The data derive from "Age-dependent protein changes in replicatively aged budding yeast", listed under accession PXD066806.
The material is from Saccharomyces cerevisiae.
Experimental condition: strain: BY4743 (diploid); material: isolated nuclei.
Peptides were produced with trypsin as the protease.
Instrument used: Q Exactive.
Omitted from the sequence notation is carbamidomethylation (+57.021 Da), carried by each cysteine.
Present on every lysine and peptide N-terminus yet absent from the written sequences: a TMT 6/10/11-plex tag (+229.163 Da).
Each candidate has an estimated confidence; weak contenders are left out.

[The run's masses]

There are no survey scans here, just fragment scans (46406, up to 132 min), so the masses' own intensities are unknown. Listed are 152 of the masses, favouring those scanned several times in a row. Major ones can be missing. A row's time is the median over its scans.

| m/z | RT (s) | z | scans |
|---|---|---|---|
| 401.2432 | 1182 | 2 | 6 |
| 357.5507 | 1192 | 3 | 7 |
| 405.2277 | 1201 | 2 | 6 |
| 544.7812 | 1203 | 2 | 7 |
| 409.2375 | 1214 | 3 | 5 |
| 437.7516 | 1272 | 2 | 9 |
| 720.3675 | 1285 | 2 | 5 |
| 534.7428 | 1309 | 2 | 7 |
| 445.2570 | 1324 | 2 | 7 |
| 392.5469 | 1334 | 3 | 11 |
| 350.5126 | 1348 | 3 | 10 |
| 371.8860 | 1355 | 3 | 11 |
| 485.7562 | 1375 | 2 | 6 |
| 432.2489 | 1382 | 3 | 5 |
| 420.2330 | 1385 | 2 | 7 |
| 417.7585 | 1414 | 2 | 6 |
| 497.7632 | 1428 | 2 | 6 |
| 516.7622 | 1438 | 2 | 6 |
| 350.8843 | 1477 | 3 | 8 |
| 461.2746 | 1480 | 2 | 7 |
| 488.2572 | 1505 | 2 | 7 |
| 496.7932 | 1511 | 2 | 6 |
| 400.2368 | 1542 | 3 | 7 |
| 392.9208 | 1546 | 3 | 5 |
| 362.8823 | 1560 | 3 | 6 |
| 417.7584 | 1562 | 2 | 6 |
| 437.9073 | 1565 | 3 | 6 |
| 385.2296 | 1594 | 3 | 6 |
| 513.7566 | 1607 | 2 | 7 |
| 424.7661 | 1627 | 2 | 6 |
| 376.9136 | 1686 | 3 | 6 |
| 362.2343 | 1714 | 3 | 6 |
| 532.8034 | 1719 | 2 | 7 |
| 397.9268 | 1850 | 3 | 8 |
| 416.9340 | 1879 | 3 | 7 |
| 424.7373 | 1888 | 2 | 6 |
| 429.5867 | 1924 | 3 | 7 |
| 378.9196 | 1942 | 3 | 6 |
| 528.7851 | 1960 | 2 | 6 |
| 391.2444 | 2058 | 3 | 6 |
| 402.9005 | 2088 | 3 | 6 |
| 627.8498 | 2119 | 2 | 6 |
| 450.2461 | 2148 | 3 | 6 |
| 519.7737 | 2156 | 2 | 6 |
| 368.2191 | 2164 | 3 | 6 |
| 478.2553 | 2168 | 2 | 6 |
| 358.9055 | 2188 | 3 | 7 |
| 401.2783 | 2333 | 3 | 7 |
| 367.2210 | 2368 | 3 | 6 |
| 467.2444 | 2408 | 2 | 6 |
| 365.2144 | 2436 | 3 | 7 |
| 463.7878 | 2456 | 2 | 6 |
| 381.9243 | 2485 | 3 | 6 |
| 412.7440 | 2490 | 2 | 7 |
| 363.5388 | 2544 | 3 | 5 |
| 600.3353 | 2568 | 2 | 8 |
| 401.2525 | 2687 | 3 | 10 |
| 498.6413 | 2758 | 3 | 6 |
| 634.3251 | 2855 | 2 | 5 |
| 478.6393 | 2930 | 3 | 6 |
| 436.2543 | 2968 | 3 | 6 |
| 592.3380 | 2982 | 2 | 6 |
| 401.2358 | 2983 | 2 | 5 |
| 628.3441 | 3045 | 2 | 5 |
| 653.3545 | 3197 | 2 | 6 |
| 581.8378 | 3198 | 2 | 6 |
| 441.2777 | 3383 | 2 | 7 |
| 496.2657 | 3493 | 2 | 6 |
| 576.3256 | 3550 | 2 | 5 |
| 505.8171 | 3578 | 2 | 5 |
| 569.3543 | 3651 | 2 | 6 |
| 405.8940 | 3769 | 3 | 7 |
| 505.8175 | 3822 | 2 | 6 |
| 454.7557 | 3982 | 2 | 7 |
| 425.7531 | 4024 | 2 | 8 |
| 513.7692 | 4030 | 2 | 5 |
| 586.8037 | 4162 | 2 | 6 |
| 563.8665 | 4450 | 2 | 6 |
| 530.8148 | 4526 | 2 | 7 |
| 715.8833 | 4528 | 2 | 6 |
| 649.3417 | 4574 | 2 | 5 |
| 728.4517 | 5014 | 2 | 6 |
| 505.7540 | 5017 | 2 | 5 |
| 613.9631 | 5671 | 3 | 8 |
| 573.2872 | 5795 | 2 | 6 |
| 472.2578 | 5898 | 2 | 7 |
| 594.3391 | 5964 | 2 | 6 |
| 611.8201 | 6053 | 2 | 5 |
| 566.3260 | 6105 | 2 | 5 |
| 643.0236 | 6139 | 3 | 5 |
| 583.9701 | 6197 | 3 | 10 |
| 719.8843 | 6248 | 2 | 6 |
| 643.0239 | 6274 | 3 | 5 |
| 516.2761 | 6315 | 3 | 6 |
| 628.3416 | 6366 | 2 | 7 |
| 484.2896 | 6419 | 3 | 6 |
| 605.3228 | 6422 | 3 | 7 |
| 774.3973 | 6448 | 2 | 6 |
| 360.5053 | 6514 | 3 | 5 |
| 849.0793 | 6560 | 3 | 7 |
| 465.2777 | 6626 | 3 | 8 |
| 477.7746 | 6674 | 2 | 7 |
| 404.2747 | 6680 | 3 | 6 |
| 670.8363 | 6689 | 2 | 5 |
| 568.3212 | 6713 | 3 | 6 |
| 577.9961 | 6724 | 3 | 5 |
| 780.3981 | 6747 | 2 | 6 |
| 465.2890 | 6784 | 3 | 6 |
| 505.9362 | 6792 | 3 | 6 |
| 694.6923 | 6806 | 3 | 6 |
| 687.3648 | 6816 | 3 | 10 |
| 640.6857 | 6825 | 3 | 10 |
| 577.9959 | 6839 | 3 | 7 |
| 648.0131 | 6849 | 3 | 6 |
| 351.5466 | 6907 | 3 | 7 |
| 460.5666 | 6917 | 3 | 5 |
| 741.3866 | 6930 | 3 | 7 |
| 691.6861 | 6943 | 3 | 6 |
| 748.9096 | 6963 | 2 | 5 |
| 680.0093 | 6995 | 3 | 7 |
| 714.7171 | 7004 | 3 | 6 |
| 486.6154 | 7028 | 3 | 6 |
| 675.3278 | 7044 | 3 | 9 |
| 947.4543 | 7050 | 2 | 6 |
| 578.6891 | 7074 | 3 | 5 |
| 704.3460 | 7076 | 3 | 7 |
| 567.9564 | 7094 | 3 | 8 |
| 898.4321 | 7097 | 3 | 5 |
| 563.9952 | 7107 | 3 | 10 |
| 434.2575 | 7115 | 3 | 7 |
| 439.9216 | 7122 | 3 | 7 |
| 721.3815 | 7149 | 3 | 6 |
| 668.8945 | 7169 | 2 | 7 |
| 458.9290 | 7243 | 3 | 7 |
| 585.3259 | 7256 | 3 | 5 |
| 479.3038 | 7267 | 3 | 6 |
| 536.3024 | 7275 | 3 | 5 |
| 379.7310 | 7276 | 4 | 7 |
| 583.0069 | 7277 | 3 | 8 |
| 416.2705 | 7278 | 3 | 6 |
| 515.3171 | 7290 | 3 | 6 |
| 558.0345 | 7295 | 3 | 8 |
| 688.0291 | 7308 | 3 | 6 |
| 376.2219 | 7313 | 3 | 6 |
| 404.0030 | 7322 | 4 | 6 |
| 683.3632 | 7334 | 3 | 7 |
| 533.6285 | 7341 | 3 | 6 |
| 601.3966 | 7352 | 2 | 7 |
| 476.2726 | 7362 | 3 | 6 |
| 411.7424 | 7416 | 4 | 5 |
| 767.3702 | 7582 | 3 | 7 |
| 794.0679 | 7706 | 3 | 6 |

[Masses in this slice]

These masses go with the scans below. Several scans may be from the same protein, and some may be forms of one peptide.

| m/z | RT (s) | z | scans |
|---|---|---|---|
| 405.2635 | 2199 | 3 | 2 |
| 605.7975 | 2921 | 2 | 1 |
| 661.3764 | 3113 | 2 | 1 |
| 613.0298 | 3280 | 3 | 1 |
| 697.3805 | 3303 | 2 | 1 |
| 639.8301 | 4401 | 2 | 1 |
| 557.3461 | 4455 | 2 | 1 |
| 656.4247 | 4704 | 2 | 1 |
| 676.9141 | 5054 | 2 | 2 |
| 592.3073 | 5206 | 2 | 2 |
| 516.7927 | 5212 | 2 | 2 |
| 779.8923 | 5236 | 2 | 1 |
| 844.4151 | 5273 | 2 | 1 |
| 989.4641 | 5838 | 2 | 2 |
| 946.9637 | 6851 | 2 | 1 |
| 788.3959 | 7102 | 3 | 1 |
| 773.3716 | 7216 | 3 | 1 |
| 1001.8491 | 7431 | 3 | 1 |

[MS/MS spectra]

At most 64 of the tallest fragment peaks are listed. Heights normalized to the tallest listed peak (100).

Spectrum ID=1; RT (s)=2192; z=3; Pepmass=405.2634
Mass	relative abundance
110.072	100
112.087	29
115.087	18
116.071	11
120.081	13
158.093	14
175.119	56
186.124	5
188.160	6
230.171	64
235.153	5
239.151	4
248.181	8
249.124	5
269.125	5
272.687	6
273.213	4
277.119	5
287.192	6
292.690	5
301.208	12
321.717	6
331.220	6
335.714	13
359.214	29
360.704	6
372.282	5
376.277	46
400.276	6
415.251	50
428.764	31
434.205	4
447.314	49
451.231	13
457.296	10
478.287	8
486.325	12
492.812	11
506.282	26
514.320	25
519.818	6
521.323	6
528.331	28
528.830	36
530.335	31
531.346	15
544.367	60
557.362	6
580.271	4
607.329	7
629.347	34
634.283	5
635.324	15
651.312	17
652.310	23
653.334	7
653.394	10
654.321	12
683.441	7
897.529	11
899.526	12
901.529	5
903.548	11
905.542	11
Fragment matches: Imm-R-NH3 (112.09), cleaved tag (230.17), y(3)^2+ (272.69), a(1) (273.21), b(1) (301.21), b(4)^2+ (335.71), y(1) (376.28), y(5)^2+ (400.28), b(2) (415.25), y(2) (447.31), y(6)^2+ (457.30), a(3) (486.33), b(3) (514.32), y(3) (544.37), b(4)-NH3 (653.39), y(4)-NH3 (683.44)
Likeliest peptide: ANVRPAK (0.99)

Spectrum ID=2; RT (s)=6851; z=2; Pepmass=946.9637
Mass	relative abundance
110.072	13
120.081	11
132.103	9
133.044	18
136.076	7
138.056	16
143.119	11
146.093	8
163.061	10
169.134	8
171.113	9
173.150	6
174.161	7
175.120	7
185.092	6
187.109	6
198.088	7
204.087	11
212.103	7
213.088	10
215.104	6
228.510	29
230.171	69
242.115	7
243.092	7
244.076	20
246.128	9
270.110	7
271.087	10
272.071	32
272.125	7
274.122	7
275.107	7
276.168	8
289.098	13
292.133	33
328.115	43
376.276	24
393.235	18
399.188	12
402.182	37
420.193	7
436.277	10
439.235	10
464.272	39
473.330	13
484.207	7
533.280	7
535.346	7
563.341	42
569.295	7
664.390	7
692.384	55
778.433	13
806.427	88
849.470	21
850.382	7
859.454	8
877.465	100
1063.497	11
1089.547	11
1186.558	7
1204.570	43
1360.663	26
Fragment matches: y(1) (132.10), Imm-C(cam) (133.04), Imm-Y (136.08), internal AV-CO (143.12), internal AV (171.11), internal PD-CO (185.09), internal DV-CO (187.11), internal PD (213.09), internal DV (215.10), cleaved tag (230.17), internal DVG (272.13), y(2)-H2O (274.12), internal QC (289.10), y(2) (292.13), internal PDD (328.12), b(1) (393.24), y(3)-H2O (402.18), y(3) (420.19), a(2) (436.28), b(2) (464.27), internal PDDVG (484.21), y(4) (533.28), a(3) (535.35), b(3) (563.34), a(4) (664.39), b(4) (692.38), a(5) (778.43), b(5) (806.43), a(6) (849.47), b(6)-H2O (859.45), b(6) (877.47), b(8) (1089.55), b(9)-H2O (1186.56), b(9) (1204.57), b(11) (1360.66)
Likeliest peptide: YAVENAPDDVGIQCL (0.99)

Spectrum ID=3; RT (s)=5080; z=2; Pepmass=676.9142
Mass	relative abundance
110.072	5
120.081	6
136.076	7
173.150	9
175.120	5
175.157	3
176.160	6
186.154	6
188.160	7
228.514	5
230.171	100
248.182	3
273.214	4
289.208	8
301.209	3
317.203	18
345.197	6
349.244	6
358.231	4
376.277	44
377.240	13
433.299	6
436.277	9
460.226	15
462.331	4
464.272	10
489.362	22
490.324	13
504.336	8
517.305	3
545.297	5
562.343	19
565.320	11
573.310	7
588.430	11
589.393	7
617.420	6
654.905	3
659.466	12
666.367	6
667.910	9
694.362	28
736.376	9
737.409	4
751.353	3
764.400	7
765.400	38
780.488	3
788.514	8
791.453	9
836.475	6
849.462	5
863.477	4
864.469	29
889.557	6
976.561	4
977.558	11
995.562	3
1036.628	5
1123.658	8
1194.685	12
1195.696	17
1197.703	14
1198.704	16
Fragment matches: Imm-F (120.08), cleaved tag (230.17), a(1) (289.21), b(1) (317.20), y(1) (376.28), a(2) (436.28), b(2) (464.27), y(2) (489.36), b(3) (565.32), y(3) (588.43), y(4) (659.47), a(4) (666.37), precursor-H2O^2+ (667.91), b(4) (694.36), a(5) (737.41), b(5) (765.40), y(5) (788.51), a(6) (836.48), b(6) (864.47), y(6) (889.56), b(7) (977.56), y(7) (1036.63)
Likeliest peptide: SFTEAVIK (0.99)

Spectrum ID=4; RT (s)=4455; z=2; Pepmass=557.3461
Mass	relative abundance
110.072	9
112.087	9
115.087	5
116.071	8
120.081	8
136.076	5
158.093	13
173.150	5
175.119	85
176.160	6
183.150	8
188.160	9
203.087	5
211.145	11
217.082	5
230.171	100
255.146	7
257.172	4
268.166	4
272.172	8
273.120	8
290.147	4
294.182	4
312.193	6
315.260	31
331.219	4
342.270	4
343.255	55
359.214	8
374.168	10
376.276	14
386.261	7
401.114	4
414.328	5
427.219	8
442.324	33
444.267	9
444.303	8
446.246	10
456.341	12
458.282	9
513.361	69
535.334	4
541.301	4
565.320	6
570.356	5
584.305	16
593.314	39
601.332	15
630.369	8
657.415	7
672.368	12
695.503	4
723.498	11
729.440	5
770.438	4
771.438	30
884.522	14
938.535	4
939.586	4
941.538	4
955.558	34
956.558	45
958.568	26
Fragment matches: Imm-R-NH3 (112.09), y(1)-NH3 (158.09), y(1) (175.12), internal PL-CO (183.15), internal PL (211.15), internal TD (217.08), cleaved tag (230.17), internal VAP (268.17), y(2)-NH3 (273.12), y(2) (290.15), internal PLT-H2O (294.18), internal PLT (312.19), a(1) (315.26), b(1) (343.26), y(3)-NH3 (374.17), a(2) (414.33), internal PLTD (427.22), b(2) (442.32), b(3) (513.36), y(5)-NH3 (584.31), y(5) (601.33), y(6) (672.37), a(5) (695.50), b(5) (723.50), y(7) (771.44)
Likeliest peptide: IVAPLTDR (0.99)

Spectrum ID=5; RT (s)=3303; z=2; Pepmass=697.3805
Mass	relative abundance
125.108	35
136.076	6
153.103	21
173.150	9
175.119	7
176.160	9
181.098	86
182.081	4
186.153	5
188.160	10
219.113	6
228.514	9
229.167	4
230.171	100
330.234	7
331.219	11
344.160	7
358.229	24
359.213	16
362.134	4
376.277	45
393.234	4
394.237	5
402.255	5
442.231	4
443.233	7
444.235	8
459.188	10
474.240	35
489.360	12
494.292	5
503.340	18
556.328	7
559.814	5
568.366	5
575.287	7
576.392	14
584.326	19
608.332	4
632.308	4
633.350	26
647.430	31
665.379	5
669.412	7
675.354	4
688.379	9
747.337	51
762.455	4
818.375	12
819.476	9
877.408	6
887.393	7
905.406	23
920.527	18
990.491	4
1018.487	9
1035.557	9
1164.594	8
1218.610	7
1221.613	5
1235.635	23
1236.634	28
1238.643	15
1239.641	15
Fragment matches: cleaved tag (230.17), a(1) (331.22), b(1) (359.21), y(1) (376.28), b(2) (474.24), y(2) (489.36), b(3) (575.29), y(3) (576.39), b(4) (632.31), y(4) (647.43), precursor-H2O^2+ (688.38), b(5) (747.34), y(5) (762.46), b(6) (818.38), y(6) (819.48), a(7) (877.41), b(7)-H2O (887.39), b(7) (905.41), y(7) (920.53), a(8) (990.49), b(8) (1018.49), y(8) (1035.56)
Likeliest peptide: EDTGDASIK (0.99)

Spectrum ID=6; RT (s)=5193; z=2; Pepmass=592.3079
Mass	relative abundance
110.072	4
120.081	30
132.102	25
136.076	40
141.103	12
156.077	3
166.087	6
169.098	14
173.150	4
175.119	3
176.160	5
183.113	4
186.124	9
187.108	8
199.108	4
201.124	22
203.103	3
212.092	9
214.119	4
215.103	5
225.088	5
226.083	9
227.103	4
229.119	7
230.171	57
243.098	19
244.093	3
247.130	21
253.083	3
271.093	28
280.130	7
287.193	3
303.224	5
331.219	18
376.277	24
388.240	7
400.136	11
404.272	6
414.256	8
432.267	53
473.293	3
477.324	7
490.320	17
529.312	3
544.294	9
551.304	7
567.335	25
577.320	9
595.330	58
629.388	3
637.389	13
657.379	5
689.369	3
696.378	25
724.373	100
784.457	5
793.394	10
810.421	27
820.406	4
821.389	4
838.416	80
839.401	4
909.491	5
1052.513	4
Fragment matches: y(1) (132.10), Imm-Y (136.08), internal NV-CO (186.12), internal VD-CO (187.11), internal NV (214.12), internal VD (215.10), internal EN-H2O (226.08), y(2)-H2O (229.12), cleaved tag (230.17), internal EN (244.09), y(2) (247.13), a(1) (303.22), b(1) (331.22), a(2) (404.27), b(2)-H2O (414.26), b(2) (432.27), a(3) (567.34), b(3)-H2O (577.32), b(3) (595.33), a(4) (696.38), b(4) (724.37), a(5) (810.42), b(5)-H2O (820.41), b(5)-NH3 (821.39), b(5) (838.42), b(7) (1052.51)
Likeliest peptide: TTYENVDL (0.99)

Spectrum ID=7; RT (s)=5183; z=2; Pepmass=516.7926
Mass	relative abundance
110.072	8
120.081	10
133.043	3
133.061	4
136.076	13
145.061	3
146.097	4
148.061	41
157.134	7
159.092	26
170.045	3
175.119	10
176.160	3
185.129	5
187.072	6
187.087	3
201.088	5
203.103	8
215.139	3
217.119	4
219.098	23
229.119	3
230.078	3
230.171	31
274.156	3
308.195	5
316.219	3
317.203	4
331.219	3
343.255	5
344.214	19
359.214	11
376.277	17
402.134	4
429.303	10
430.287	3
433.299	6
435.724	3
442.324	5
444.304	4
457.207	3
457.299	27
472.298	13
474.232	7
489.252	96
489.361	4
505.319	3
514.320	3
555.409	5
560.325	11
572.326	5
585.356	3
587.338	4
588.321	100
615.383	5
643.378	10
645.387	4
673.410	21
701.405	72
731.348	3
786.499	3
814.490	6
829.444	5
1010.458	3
Fragment matches: y(1) (148.06), internal LA-CO (157.13), internal LA (185.13), y(2)-H2O (201.09), y(2) (219.10), cleaved tag (230.17), b(1) (317.20), b(3) (489.25), a(4) (560.33), b(4) (588.32), a(5) (673.41), b(5) (701.41), a(6) (786.50), b(6) (814.49)
Likeliest peptide: SGDVLLAE (0.99)

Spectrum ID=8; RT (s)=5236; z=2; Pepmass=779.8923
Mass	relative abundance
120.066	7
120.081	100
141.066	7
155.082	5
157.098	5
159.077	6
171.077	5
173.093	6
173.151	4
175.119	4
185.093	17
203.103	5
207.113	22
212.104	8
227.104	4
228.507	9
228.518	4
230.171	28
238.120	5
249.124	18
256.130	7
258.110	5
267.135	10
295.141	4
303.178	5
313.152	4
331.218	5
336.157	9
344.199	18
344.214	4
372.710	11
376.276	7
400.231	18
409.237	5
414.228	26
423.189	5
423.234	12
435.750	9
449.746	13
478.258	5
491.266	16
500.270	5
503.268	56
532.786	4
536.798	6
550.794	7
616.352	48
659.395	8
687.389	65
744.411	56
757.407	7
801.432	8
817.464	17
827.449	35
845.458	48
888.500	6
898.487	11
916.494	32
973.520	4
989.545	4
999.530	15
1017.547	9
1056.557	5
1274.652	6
Fragment matches: y(1) (120.07), Imm-F (120.08), internal GT-H2O (141.07), internal TA-H2O (155.08), internal GT (159.08), internal TA (173.09), internal TT-H2O (185.09), internal TT (203.10), cleaved tag (230.17), y(2)-H2O (249.12), y(2) (267.14), b(1) (331.22), y(3)-H2O (336.16), y(4)-H2O (423.19), b(3) (503.27), b(4) (616.35), a(5) (659.40), b(5) (687.39), b(6) (744.41), a(7) (817.46), b(7)-H2O (827.45), b(7) (845.46), a(8) (888.50), b(8)-H2O (898.49), b(8) (916.49), a(9) (989.55), b(9)-H2O (999.53), b(9) (1017.55), b(12)-H2O (1274.65)
Likeliest peptide: TGDLAGTATTSSFT (0.99)

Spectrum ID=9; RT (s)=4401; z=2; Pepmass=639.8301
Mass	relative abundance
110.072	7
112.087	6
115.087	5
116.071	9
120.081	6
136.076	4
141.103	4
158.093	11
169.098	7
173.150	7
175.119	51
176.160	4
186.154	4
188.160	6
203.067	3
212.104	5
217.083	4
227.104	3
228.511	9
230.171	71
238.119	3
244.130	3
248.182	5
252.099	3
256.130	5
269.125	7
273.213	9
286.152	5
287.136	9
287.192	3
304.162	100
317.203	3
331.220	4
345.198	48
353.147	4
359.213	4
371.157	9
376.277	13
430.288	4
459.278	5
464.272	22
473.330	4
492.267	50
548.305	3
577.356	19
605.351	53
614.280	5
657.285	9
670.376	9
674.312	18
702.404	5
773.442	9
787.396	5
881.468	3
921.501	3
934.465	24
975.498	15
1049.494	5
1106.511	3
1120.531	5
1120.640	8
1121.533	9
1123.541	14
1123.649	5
Fragment matches: Imm-R-NH3 (112.09), Imm-F (120.08), internal PA-CO (141.10), y(1)-NH3 (158.09), internal PA (169.10), y(1) (175.12), internal SD (203.07), cleaved tag (230.17), internal PAS-H2O (238.12), internal PAS (256.13), y(2)-H2O (286.15), y(2)-NH3 (287.14), y(2) (304.16), a(1) (317.20), b(1) (345.20), internal PASD (371.16), a(2) (464.27), b(2) (492.27), a(3) (577.36), b(3) (605.35), y(6)-NH3 (657.29), y(6) (674.31), b(4) (702.40), b(5) (773.44), y(7) (787.40), y(8) (934.47), b(7) (975.50)
Likeliest peptide: DFLPASDER (0.99)

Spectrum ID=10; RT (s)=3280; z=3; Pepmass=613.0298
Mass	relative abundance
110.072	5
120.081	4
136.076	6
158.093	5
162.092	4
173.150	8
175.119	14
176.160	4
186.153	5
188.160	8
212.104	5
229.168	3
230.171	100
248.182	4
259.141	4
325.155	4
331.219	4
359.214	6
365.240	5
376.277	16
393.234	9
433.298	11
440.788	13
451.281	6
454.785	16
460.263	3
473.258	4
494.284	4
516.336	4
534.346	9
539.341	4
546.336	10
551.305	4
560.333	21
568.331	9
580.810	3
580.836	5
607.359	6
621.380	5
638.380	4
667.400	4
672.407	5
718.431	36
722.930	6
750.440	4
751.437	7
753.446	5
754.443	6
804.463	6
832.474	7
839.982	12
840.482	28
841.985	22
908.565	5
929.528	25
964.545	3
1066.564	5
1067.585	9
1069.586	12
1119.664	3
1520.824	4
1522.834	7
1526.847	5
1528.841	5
Fragment matches: Imm-Y (136.08), cleaved tag (230.17), a(1) (365.24), y(1) (376.28), b(1) (393.23), y(2) (433.30), b(4)^2+ (454.79), b(2) (494.28), y(3)-H2O (516.34), y(3) (534.35), b(3) (551.31), b(6)^2+ (560.33), precursor-NH3^3+ (607.36), y(4) (621.38), y(9)^2+ (672.41), y(5) (718.43), y(10)^2+ (722.93), y(6) (832.47), b(4) (908.57), y(7) (929.53), b(6) (1119.66)
Likeliest peptide: YTGKPNPSTGK (0.99)

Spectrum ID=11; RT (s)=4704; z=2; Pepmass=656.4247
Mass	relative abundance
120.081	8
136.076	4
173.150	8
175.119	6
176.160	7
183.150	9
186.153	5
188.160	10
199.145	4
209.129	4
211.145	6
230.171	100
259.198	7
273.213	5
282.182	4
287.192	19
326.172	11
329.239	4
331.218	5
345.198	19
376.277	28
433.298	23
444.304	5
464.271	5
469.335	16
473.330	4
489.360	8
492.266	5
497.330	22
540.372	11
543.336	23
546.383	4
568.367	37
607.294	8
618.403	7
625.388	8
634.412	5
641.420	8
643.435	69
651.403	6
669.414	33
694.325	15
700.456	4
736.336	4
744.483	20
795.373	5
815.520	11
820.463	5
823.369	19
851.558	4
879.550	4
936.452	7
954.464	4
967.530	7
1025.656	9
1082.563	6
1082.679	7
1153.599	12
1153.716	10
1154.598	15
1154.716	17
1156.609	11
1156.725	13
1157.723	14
Fragment matches: cleaved tag (230.17), a(1) (259.20), internal PLA (282.18), b(1) (287.19), y(1) (376.28), y(2) (433.30), a(3) (469.34), b(3) (497.33), a(4) (540.37), y(3) (546.38), b(4) (568.37), a(5) (641.42), y(4) (643.44), b(5)-H2O (651.40), b(5) (669.41), y(5) (744.48), y(6) (815.52), a(7) (851.56), b(7) (879.55), y(8) (1025.66)
Likeliest peptide: GPLATPIGK (0.99)

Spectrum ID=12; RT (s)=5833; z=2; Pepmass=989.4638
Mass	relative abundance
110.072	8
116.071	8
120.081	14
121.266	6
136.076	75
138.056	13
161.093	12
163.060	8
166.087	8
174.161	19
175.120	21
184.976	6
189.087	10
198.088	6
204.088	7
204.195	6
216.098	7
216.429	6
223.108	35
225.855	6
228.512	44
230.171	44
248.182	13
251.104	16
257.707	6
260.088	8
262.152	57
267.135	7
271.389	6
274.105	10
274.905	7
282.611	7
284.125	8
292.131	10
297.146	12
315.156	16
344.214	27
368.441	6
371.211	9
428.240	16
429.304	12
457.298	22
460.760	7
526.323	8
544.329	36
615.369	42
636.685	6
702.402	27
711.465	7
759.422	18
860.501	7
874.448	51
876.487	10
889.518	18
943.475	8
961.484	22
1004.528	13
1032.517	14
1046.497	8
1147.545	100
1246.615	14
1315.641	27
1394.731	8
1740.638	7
Fragment matches: Imm-F (120.08), Imm-Y (136.08), internal ST-CO (161.09), y(1) (166.09), internal ST (189.09), internal QS-H2O (198.09), internal QS (216.10), internal SY-CO (223.11), cleaved tag (230.17), internal SY (251.10), internal SGD (260.09), y(2) (267.14), internal DSA (274.11), internal YQ (292.13), b(1) (344.21), a(2) (429.30), b(2) (457.30), b(3)-H2O (526.32), b(3) (544.33), b(4) (615.37), b(5) (702.40), b(6) (759.42), b(7) (874.45), b(8)-H2O (943.48), b(8) (961.48), a(9) (1004.53), b(9) (1032.52), b(10) (1147.55), b(11) (1246.62), b(12)-H2O (1315.64)
Likeliest peptide: NLSASGDSADVSYQSTF (0.99)

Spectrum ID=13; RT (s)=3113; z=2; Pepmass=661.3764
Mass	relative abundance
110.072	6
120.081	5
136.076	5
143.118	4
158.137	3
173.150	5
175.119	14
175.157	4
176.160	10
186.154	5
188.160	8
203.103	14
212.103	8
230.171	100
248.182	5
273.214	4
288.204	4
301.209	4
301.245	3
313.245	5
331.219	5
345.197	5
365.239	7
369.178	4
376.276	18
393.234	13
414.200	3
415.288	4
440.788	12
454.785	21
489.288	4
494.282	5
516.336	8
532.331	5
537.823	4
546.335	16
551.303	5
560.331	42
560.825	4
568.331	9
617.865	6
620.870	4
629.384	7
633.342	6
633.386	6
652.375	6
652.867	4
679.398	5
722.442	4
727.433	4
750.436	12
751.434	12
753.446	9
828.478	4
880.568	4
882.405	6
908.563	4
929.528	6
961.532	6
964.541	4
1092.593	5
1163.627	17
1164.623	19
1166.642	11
Compared with scan 10, this peptide measures about 515.33 Da lighter. The peaks in common include that scan's b(1), b(2), b(3), b(4), b(4)^2+ and b(6)^2+. Shifted by that mass: scan 10's y(5) to 203.10 (y(2) here), y(7) to 414.20 (y(4) here).
Fragment matches: Imm-Y (136.08), y(2) (203.10), cleaved tag (230.17), a(1) (365.24), b(1) (393.23), y(4) (414.20), b(4)^2+ (454.79), b(2) (494.28), internal TGK (516.34), b(3) (551.30), b(6)^2+ (560.33), precursor-H2O^2+ (652.38), precursor-NH3^2+ (652.87), y(5)-H2O (753.45), y(6) (828.48), a(4) (880.57), b(4) (908.56), y(7) (929.53)
Likeliest peptide: YTGKPNPS (0.95)

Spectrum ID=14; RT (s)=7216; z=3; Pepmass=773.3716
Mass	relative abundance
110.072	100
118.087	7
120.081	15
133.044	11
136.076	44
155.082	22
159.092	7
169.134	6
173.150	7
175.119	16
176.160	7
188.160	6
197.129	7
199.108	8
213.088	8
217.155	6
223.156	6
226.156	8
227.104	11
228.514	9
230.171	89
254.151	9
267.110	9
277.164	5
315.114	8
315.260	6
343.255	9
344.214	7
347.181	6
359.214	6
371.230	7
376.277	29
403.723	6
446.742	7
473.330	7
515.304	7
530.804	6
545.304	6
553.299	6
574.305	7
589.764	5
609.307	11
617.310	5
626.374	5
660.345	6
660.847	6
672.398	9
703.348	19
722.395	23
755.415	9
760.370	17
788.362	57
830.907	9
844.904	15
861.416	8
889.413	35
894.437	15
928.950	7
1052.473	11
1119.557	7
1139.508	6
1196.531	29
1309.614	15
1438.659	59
Fragment matches: Imm-H (110.07), y(1) (118.09), Imm-C(cam) (133.04), Imm-Y (136.08), internal PG (155.08), y(2) (217.16), cleaved tag (230.17), internal PGV (254.15), internal EH (267.11), internal CPG (315.11), b(1) (359.21), y(4) (371.23), b(3) (574.31), b(4) (703.35), b(5) (760.37), b(12)^2+ (788.36), b(13)^2+ (844.90), a(6) (861.42), b(6) (889.41), b(14)^2+ (894.44), b(7) (1052.47), b(8) (1139.51), b(9) (1196.53), b(10) (1309.61), b(11) (1438.66)
Likeliest peptide: ENTEGEYSGIEHIVCPGVV (0.99)

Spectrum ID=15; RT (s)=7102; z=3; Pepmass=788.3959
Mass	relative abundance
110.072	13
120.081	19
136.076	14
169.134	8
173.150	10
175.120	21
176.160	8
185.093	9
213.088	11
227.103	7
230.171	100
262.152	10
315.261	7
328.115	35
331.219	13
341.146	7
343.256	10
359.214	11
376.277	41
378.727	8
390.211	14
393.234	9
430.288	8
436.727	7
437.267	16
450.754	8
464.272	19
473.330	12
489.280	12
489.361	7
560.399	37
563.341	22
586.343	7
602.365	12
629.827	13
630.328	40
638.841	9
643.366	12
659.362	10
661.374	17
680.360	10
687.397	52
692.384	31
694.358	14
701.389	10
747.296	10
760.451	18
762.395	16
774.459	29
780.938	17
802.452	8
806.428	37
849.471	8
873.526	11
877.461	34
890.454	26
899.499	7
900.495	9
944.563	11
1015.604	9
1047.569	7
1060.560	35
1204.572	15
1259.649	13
Relative to scan 2, this peptide measures about 470.25 Da heavier. Recurring here: that scan's b(1), b(2), b(3), b(4), b(5), b(6) and b(9). Moved by the same mass: scan 2's y(1) to 602.37 (y(5) here), y(2) to 762.40 (y(6) here), y(3) to 890.45 (y(7) here).
Fragment matches: Imm-Y (136.08), y(1) (175.12), cleaved tag (230.17), y(2) (262.15), internal PDD (328.12), y(3) (390.21), b(1) (393.23), y(7)-H2O^2+ (436.73), b(2) (464.27), y(4) (489.28), b(3) (563.34), y(5) (602.37), b(4) (692.38), y(6) (762.40), b(5) (806.43), a(6) (849.47), b(6) (877.46), y(7) (890.45), y(9) (1060.56), b(9) (1204.57)
Likeliest peptide: YAVENAPDDVGIQCLVQSR (0.99)

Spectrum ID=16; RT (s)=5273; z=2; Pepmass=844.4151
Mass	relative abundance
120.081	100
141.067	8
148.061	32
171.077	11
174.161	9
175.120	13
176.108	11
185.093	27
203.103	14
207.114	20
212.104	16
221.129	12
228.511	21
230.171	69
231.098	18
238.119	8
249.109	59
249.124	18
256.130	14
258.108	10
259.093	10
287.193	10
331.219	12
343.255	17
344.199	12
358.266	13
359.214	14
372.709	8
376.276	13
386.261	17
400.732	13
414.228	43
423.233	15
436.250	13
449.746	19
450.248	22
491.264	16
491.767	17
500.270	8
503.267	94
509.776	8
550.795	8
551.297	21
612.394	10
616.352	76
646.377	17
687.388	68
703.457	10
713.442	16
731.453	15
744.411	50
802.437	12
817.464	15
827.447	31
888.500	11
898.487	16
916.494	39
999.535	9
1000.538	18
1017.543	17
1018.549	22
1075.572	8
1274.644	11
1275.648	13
Relative to scan 8, this peptide measures about 129.05 Da heavier. The peaks in common include scan 8's b(1), b(3), b(4), b(5), b(6), b(8) and b(9). Moved by the same mass: scan 8's y(1) to 249.11 (y(2) here).
Fragment matches: Imm-F (120.08), y(1) (148.06), internal TT-H2O (185.09), internal TT (203.10), internal FT-CO (221.13), cleaved tag (230.17), y(2)-H2O (231.10), y(2) (249.11), internal FT (249.12), b(1) (331.22), b(3) (503.27), b(4) (616.35), b(5) (687.39), b(6) (744.41), b(7)-H2O (827.45), a(8) (888.50), b(8)-H2O (898.49), b(8) (916.49), b(9)-H2O (999.54), b(9) (1017.54), b(12)-H2O (1274.64), b(12)-H2O iso1 (1275.65)
Likeliest peptide: TGDLAGTATTSSFTE (0.99)

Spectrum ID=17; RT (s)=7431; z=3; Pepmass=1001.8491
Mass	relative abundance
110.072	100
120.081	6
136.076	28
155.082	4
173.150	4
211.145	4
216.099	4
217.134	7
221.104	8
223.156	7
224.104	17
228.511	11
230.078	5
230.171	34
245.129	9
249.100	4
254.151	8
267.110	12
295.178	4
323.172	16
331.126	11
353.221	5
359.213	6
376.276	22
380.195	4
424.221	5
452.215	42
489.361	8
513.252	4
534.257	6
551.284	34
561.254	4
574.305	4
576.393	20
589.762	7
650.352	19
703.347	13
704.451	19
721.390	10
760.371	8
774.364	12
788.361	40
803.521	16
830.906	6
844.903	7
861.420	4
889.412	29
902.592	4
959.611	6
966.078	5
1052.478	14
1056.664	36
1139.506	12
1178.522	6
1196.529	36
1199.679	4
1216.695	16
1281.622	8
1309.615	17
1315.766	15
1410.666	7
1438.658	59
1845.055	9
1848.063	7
Compared with scan 14, this peptide measures about 685.43 Da heavier. Recurring here: that scan's b(6), b(7), b(8), b(9), b(10), b(11), b(12)^2+ and b(13)^2+. Shifted by that mass: that scan's y(1) to 803.52 (y(5) here), y(2) to 902.59 (y(6) here), y(4) to 1056.66 (y(8) here).
Fragment matches: Imm-H (110.07), Imm-Y (136.08), internal PG (155.08), internal NT (216.10), cleaved tag (230.17), internal EH-H2O (249.10), internal PGV (254.15), internal EH (267.11), internal PGVV (353.22), b(1) (359.21), y(1) (376.28), internal IEH (380.20), y(2) (489.36), b(3) (574.31), y(3) (576.39), b(4) (703.35), y(4) (704.45), b(5) (760.37), b(12)^2+ (788.36), y(5) (803.52), b(13)^2+ (844.90), a(6) (861.42), b(6) (889.41), y(6) (902.59), y(7) (959.61), b(7) (1052.48), y(8) (1056.66), b(8) (1139.51), b(9)-H2O (1178.52), b(9) (1196.53), y(9)-NH3 (1199.68), y(9) (1216.70), a(10) (1281.62), b(10) (1309.62), y(10) (1315.77), a(11) (1410.67), b(11) (1438.66)
Likeliest peptide: ENTEGEYSGIEHIVCPGVVQSIK (0.99)

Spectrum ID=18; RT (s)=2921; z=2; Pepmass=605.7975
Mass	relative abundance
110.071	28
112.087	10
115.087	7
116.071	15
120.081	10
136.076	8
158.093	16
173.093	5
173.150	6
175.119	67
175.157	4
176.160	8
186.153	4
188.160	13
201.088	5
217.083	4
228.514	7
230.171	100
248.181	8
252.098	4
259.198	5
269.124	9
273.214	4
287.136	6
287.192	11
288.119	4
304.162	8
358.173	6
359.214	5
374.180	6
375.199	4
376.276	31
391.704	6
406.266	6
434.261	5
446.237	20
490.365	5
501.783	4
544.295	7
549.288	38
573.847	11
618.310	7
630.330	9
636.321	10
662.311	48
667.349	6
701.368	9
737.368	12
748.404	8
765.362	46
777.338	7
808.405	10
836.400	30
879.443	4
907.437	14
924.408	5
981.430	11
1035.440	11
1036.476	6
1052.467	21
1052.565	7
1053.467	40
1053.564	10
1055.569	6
Fragment matches: Imm-R-NH3 (112.09), Imm-F (120.08), y(1)-NH3 (158.09), internal EA-CO (173.09), y(1) (175.12), internal EA (201.09), internal SE (217.08), cleaved tag (230.17), a(1) (259.20), y(2)-NH3 (287.14), b(1) (287.19), internal SEA (288.12), y(2) (304.16), y(3)-NH3 (358.17), y(3) (375.20), a(2) (406.27), b(2) (434.26), y(4) (446.24), b(3) (549.29), b(4)-H2O (618.31), b(4) (636.32), y(6) (662.31), a(5) (737.37), b(5) (765.36), y(7) (777.34), a(6) (808.41), b(6) (836.40), a(7) (879.44), b(7) (907.44), y(8) (924.41), b(8) (1036.48)
Likeliest peptide: GFDSEAAER (0.99)

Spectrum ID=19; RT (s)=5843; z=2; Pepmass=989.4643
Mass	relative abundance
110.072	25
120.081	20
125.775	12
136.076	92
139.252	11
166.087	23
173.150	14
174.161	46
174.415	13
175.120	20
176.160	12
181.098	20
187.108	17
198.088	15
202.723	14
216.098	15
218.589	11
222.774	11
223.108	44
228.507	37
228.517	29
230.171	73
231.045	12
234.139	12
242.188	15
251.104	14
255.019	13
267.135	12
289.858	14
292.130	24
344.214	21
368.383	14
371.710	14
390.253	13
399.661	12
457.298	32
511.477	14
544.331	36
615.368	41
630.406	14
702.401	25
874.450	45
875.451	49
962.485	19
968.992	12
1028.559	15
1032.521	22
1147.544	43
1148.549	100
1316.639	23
The same precursor as scan 12 and at about the same time. Shared peaks include scan 12's b(3), b(4), b(5), b(7), b(9), b(10), y(1) and y(2).
Fragment matches: Imm-F (120.08), Imm-Y (136.08), y(1) (166.09), internal ASG-H2O (198.09), internal ASG (216.10), cleaved tag (230.17), y(2) (267.14), b(1) (344.21), b(2) (457.30), b(3) (544.33), b(4) (615.37), b(5) (702.40), b(7) (874.45), b(7) iso1 (875.45), b(9) (1032.52), b(10) (1147.54)
Likeliest peptide: NLSASGDSADVSYQSTF (0.99)

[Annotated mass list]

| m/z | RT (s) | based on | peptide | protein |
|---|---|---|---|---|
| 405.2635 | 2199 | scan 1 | ANVRPAK | IDH2 |
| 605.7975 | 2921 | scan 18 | GFDSEAAER | PDR15 |
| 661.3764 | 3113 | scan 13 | YTGKPNPS | IDH2 |
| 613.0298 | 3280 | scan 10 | YTGKPNPSTGK | IDH2 |
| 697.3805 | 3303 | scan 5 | EDTGDASIK | LEU9 |
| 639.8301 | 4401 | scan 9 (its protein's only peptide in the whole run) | DFLPASDER | HEK2 (rests on one peptide) |
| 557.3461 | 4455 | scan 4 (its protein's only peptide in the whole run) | IVAPLTDR | YOP1 (rests on one peptide) |
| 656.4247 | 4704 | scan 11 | GPLATPIGK | IDH2 |
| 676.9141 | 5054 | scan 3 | SFTEAVIK | IDH2 |
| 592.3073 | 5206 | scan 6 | TTYENVDL | IDH2 |
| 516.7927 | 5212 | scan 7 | SGDVLLAE | LEU9 |
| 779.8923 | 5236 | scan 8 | TGDLAGTATTSSFT | IDH2 |
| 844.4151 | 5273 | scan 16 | TGDLAGTATTSSFTE | IDH2 |
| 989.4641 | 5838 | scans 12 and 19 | NLSASGDSADVSYQSTF | PDR15 |
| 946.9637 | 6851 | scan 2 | YAVENAPDDVGIQCL | LEU9 |
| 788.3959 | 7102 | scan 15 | YAVENAPDDVGIQCLVQSR | LEU9 |
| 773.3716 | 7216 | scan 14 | ENTEGEYSGIEHIVCPGVV | IDH2 |
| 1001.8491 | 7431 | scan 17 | ENTEGEYSGIEHIVCPGVVQSIK | IDH2 |

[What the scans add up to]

- Scans 1, 3, 6, 8, 10, 11, 13, 14, 16 and 17: 10 peptides of Isocitrate dehydrogenase [NAD] subunit 2, mitochondrial (IDH2, P28241). These scans cover residues 26-36, 101-109, 126-132, 139-146, 151-173 and 349-367 of its 369 residues.
- Scans 2, 5, 7 and 15: 4 peptides of 2-isopropylmalate synthase 2, mitochondrial (LEU9, Q12166). These scans cover residues 115-133, 577-585 and 597-604 of its 604 residues.
- Scans 12, 18 and 19: 2 peptides of ATP-dependent permease PDR15 (PDR15, Q04182). These scans cover residues 36-44 and 143-159 of its 1529 residues.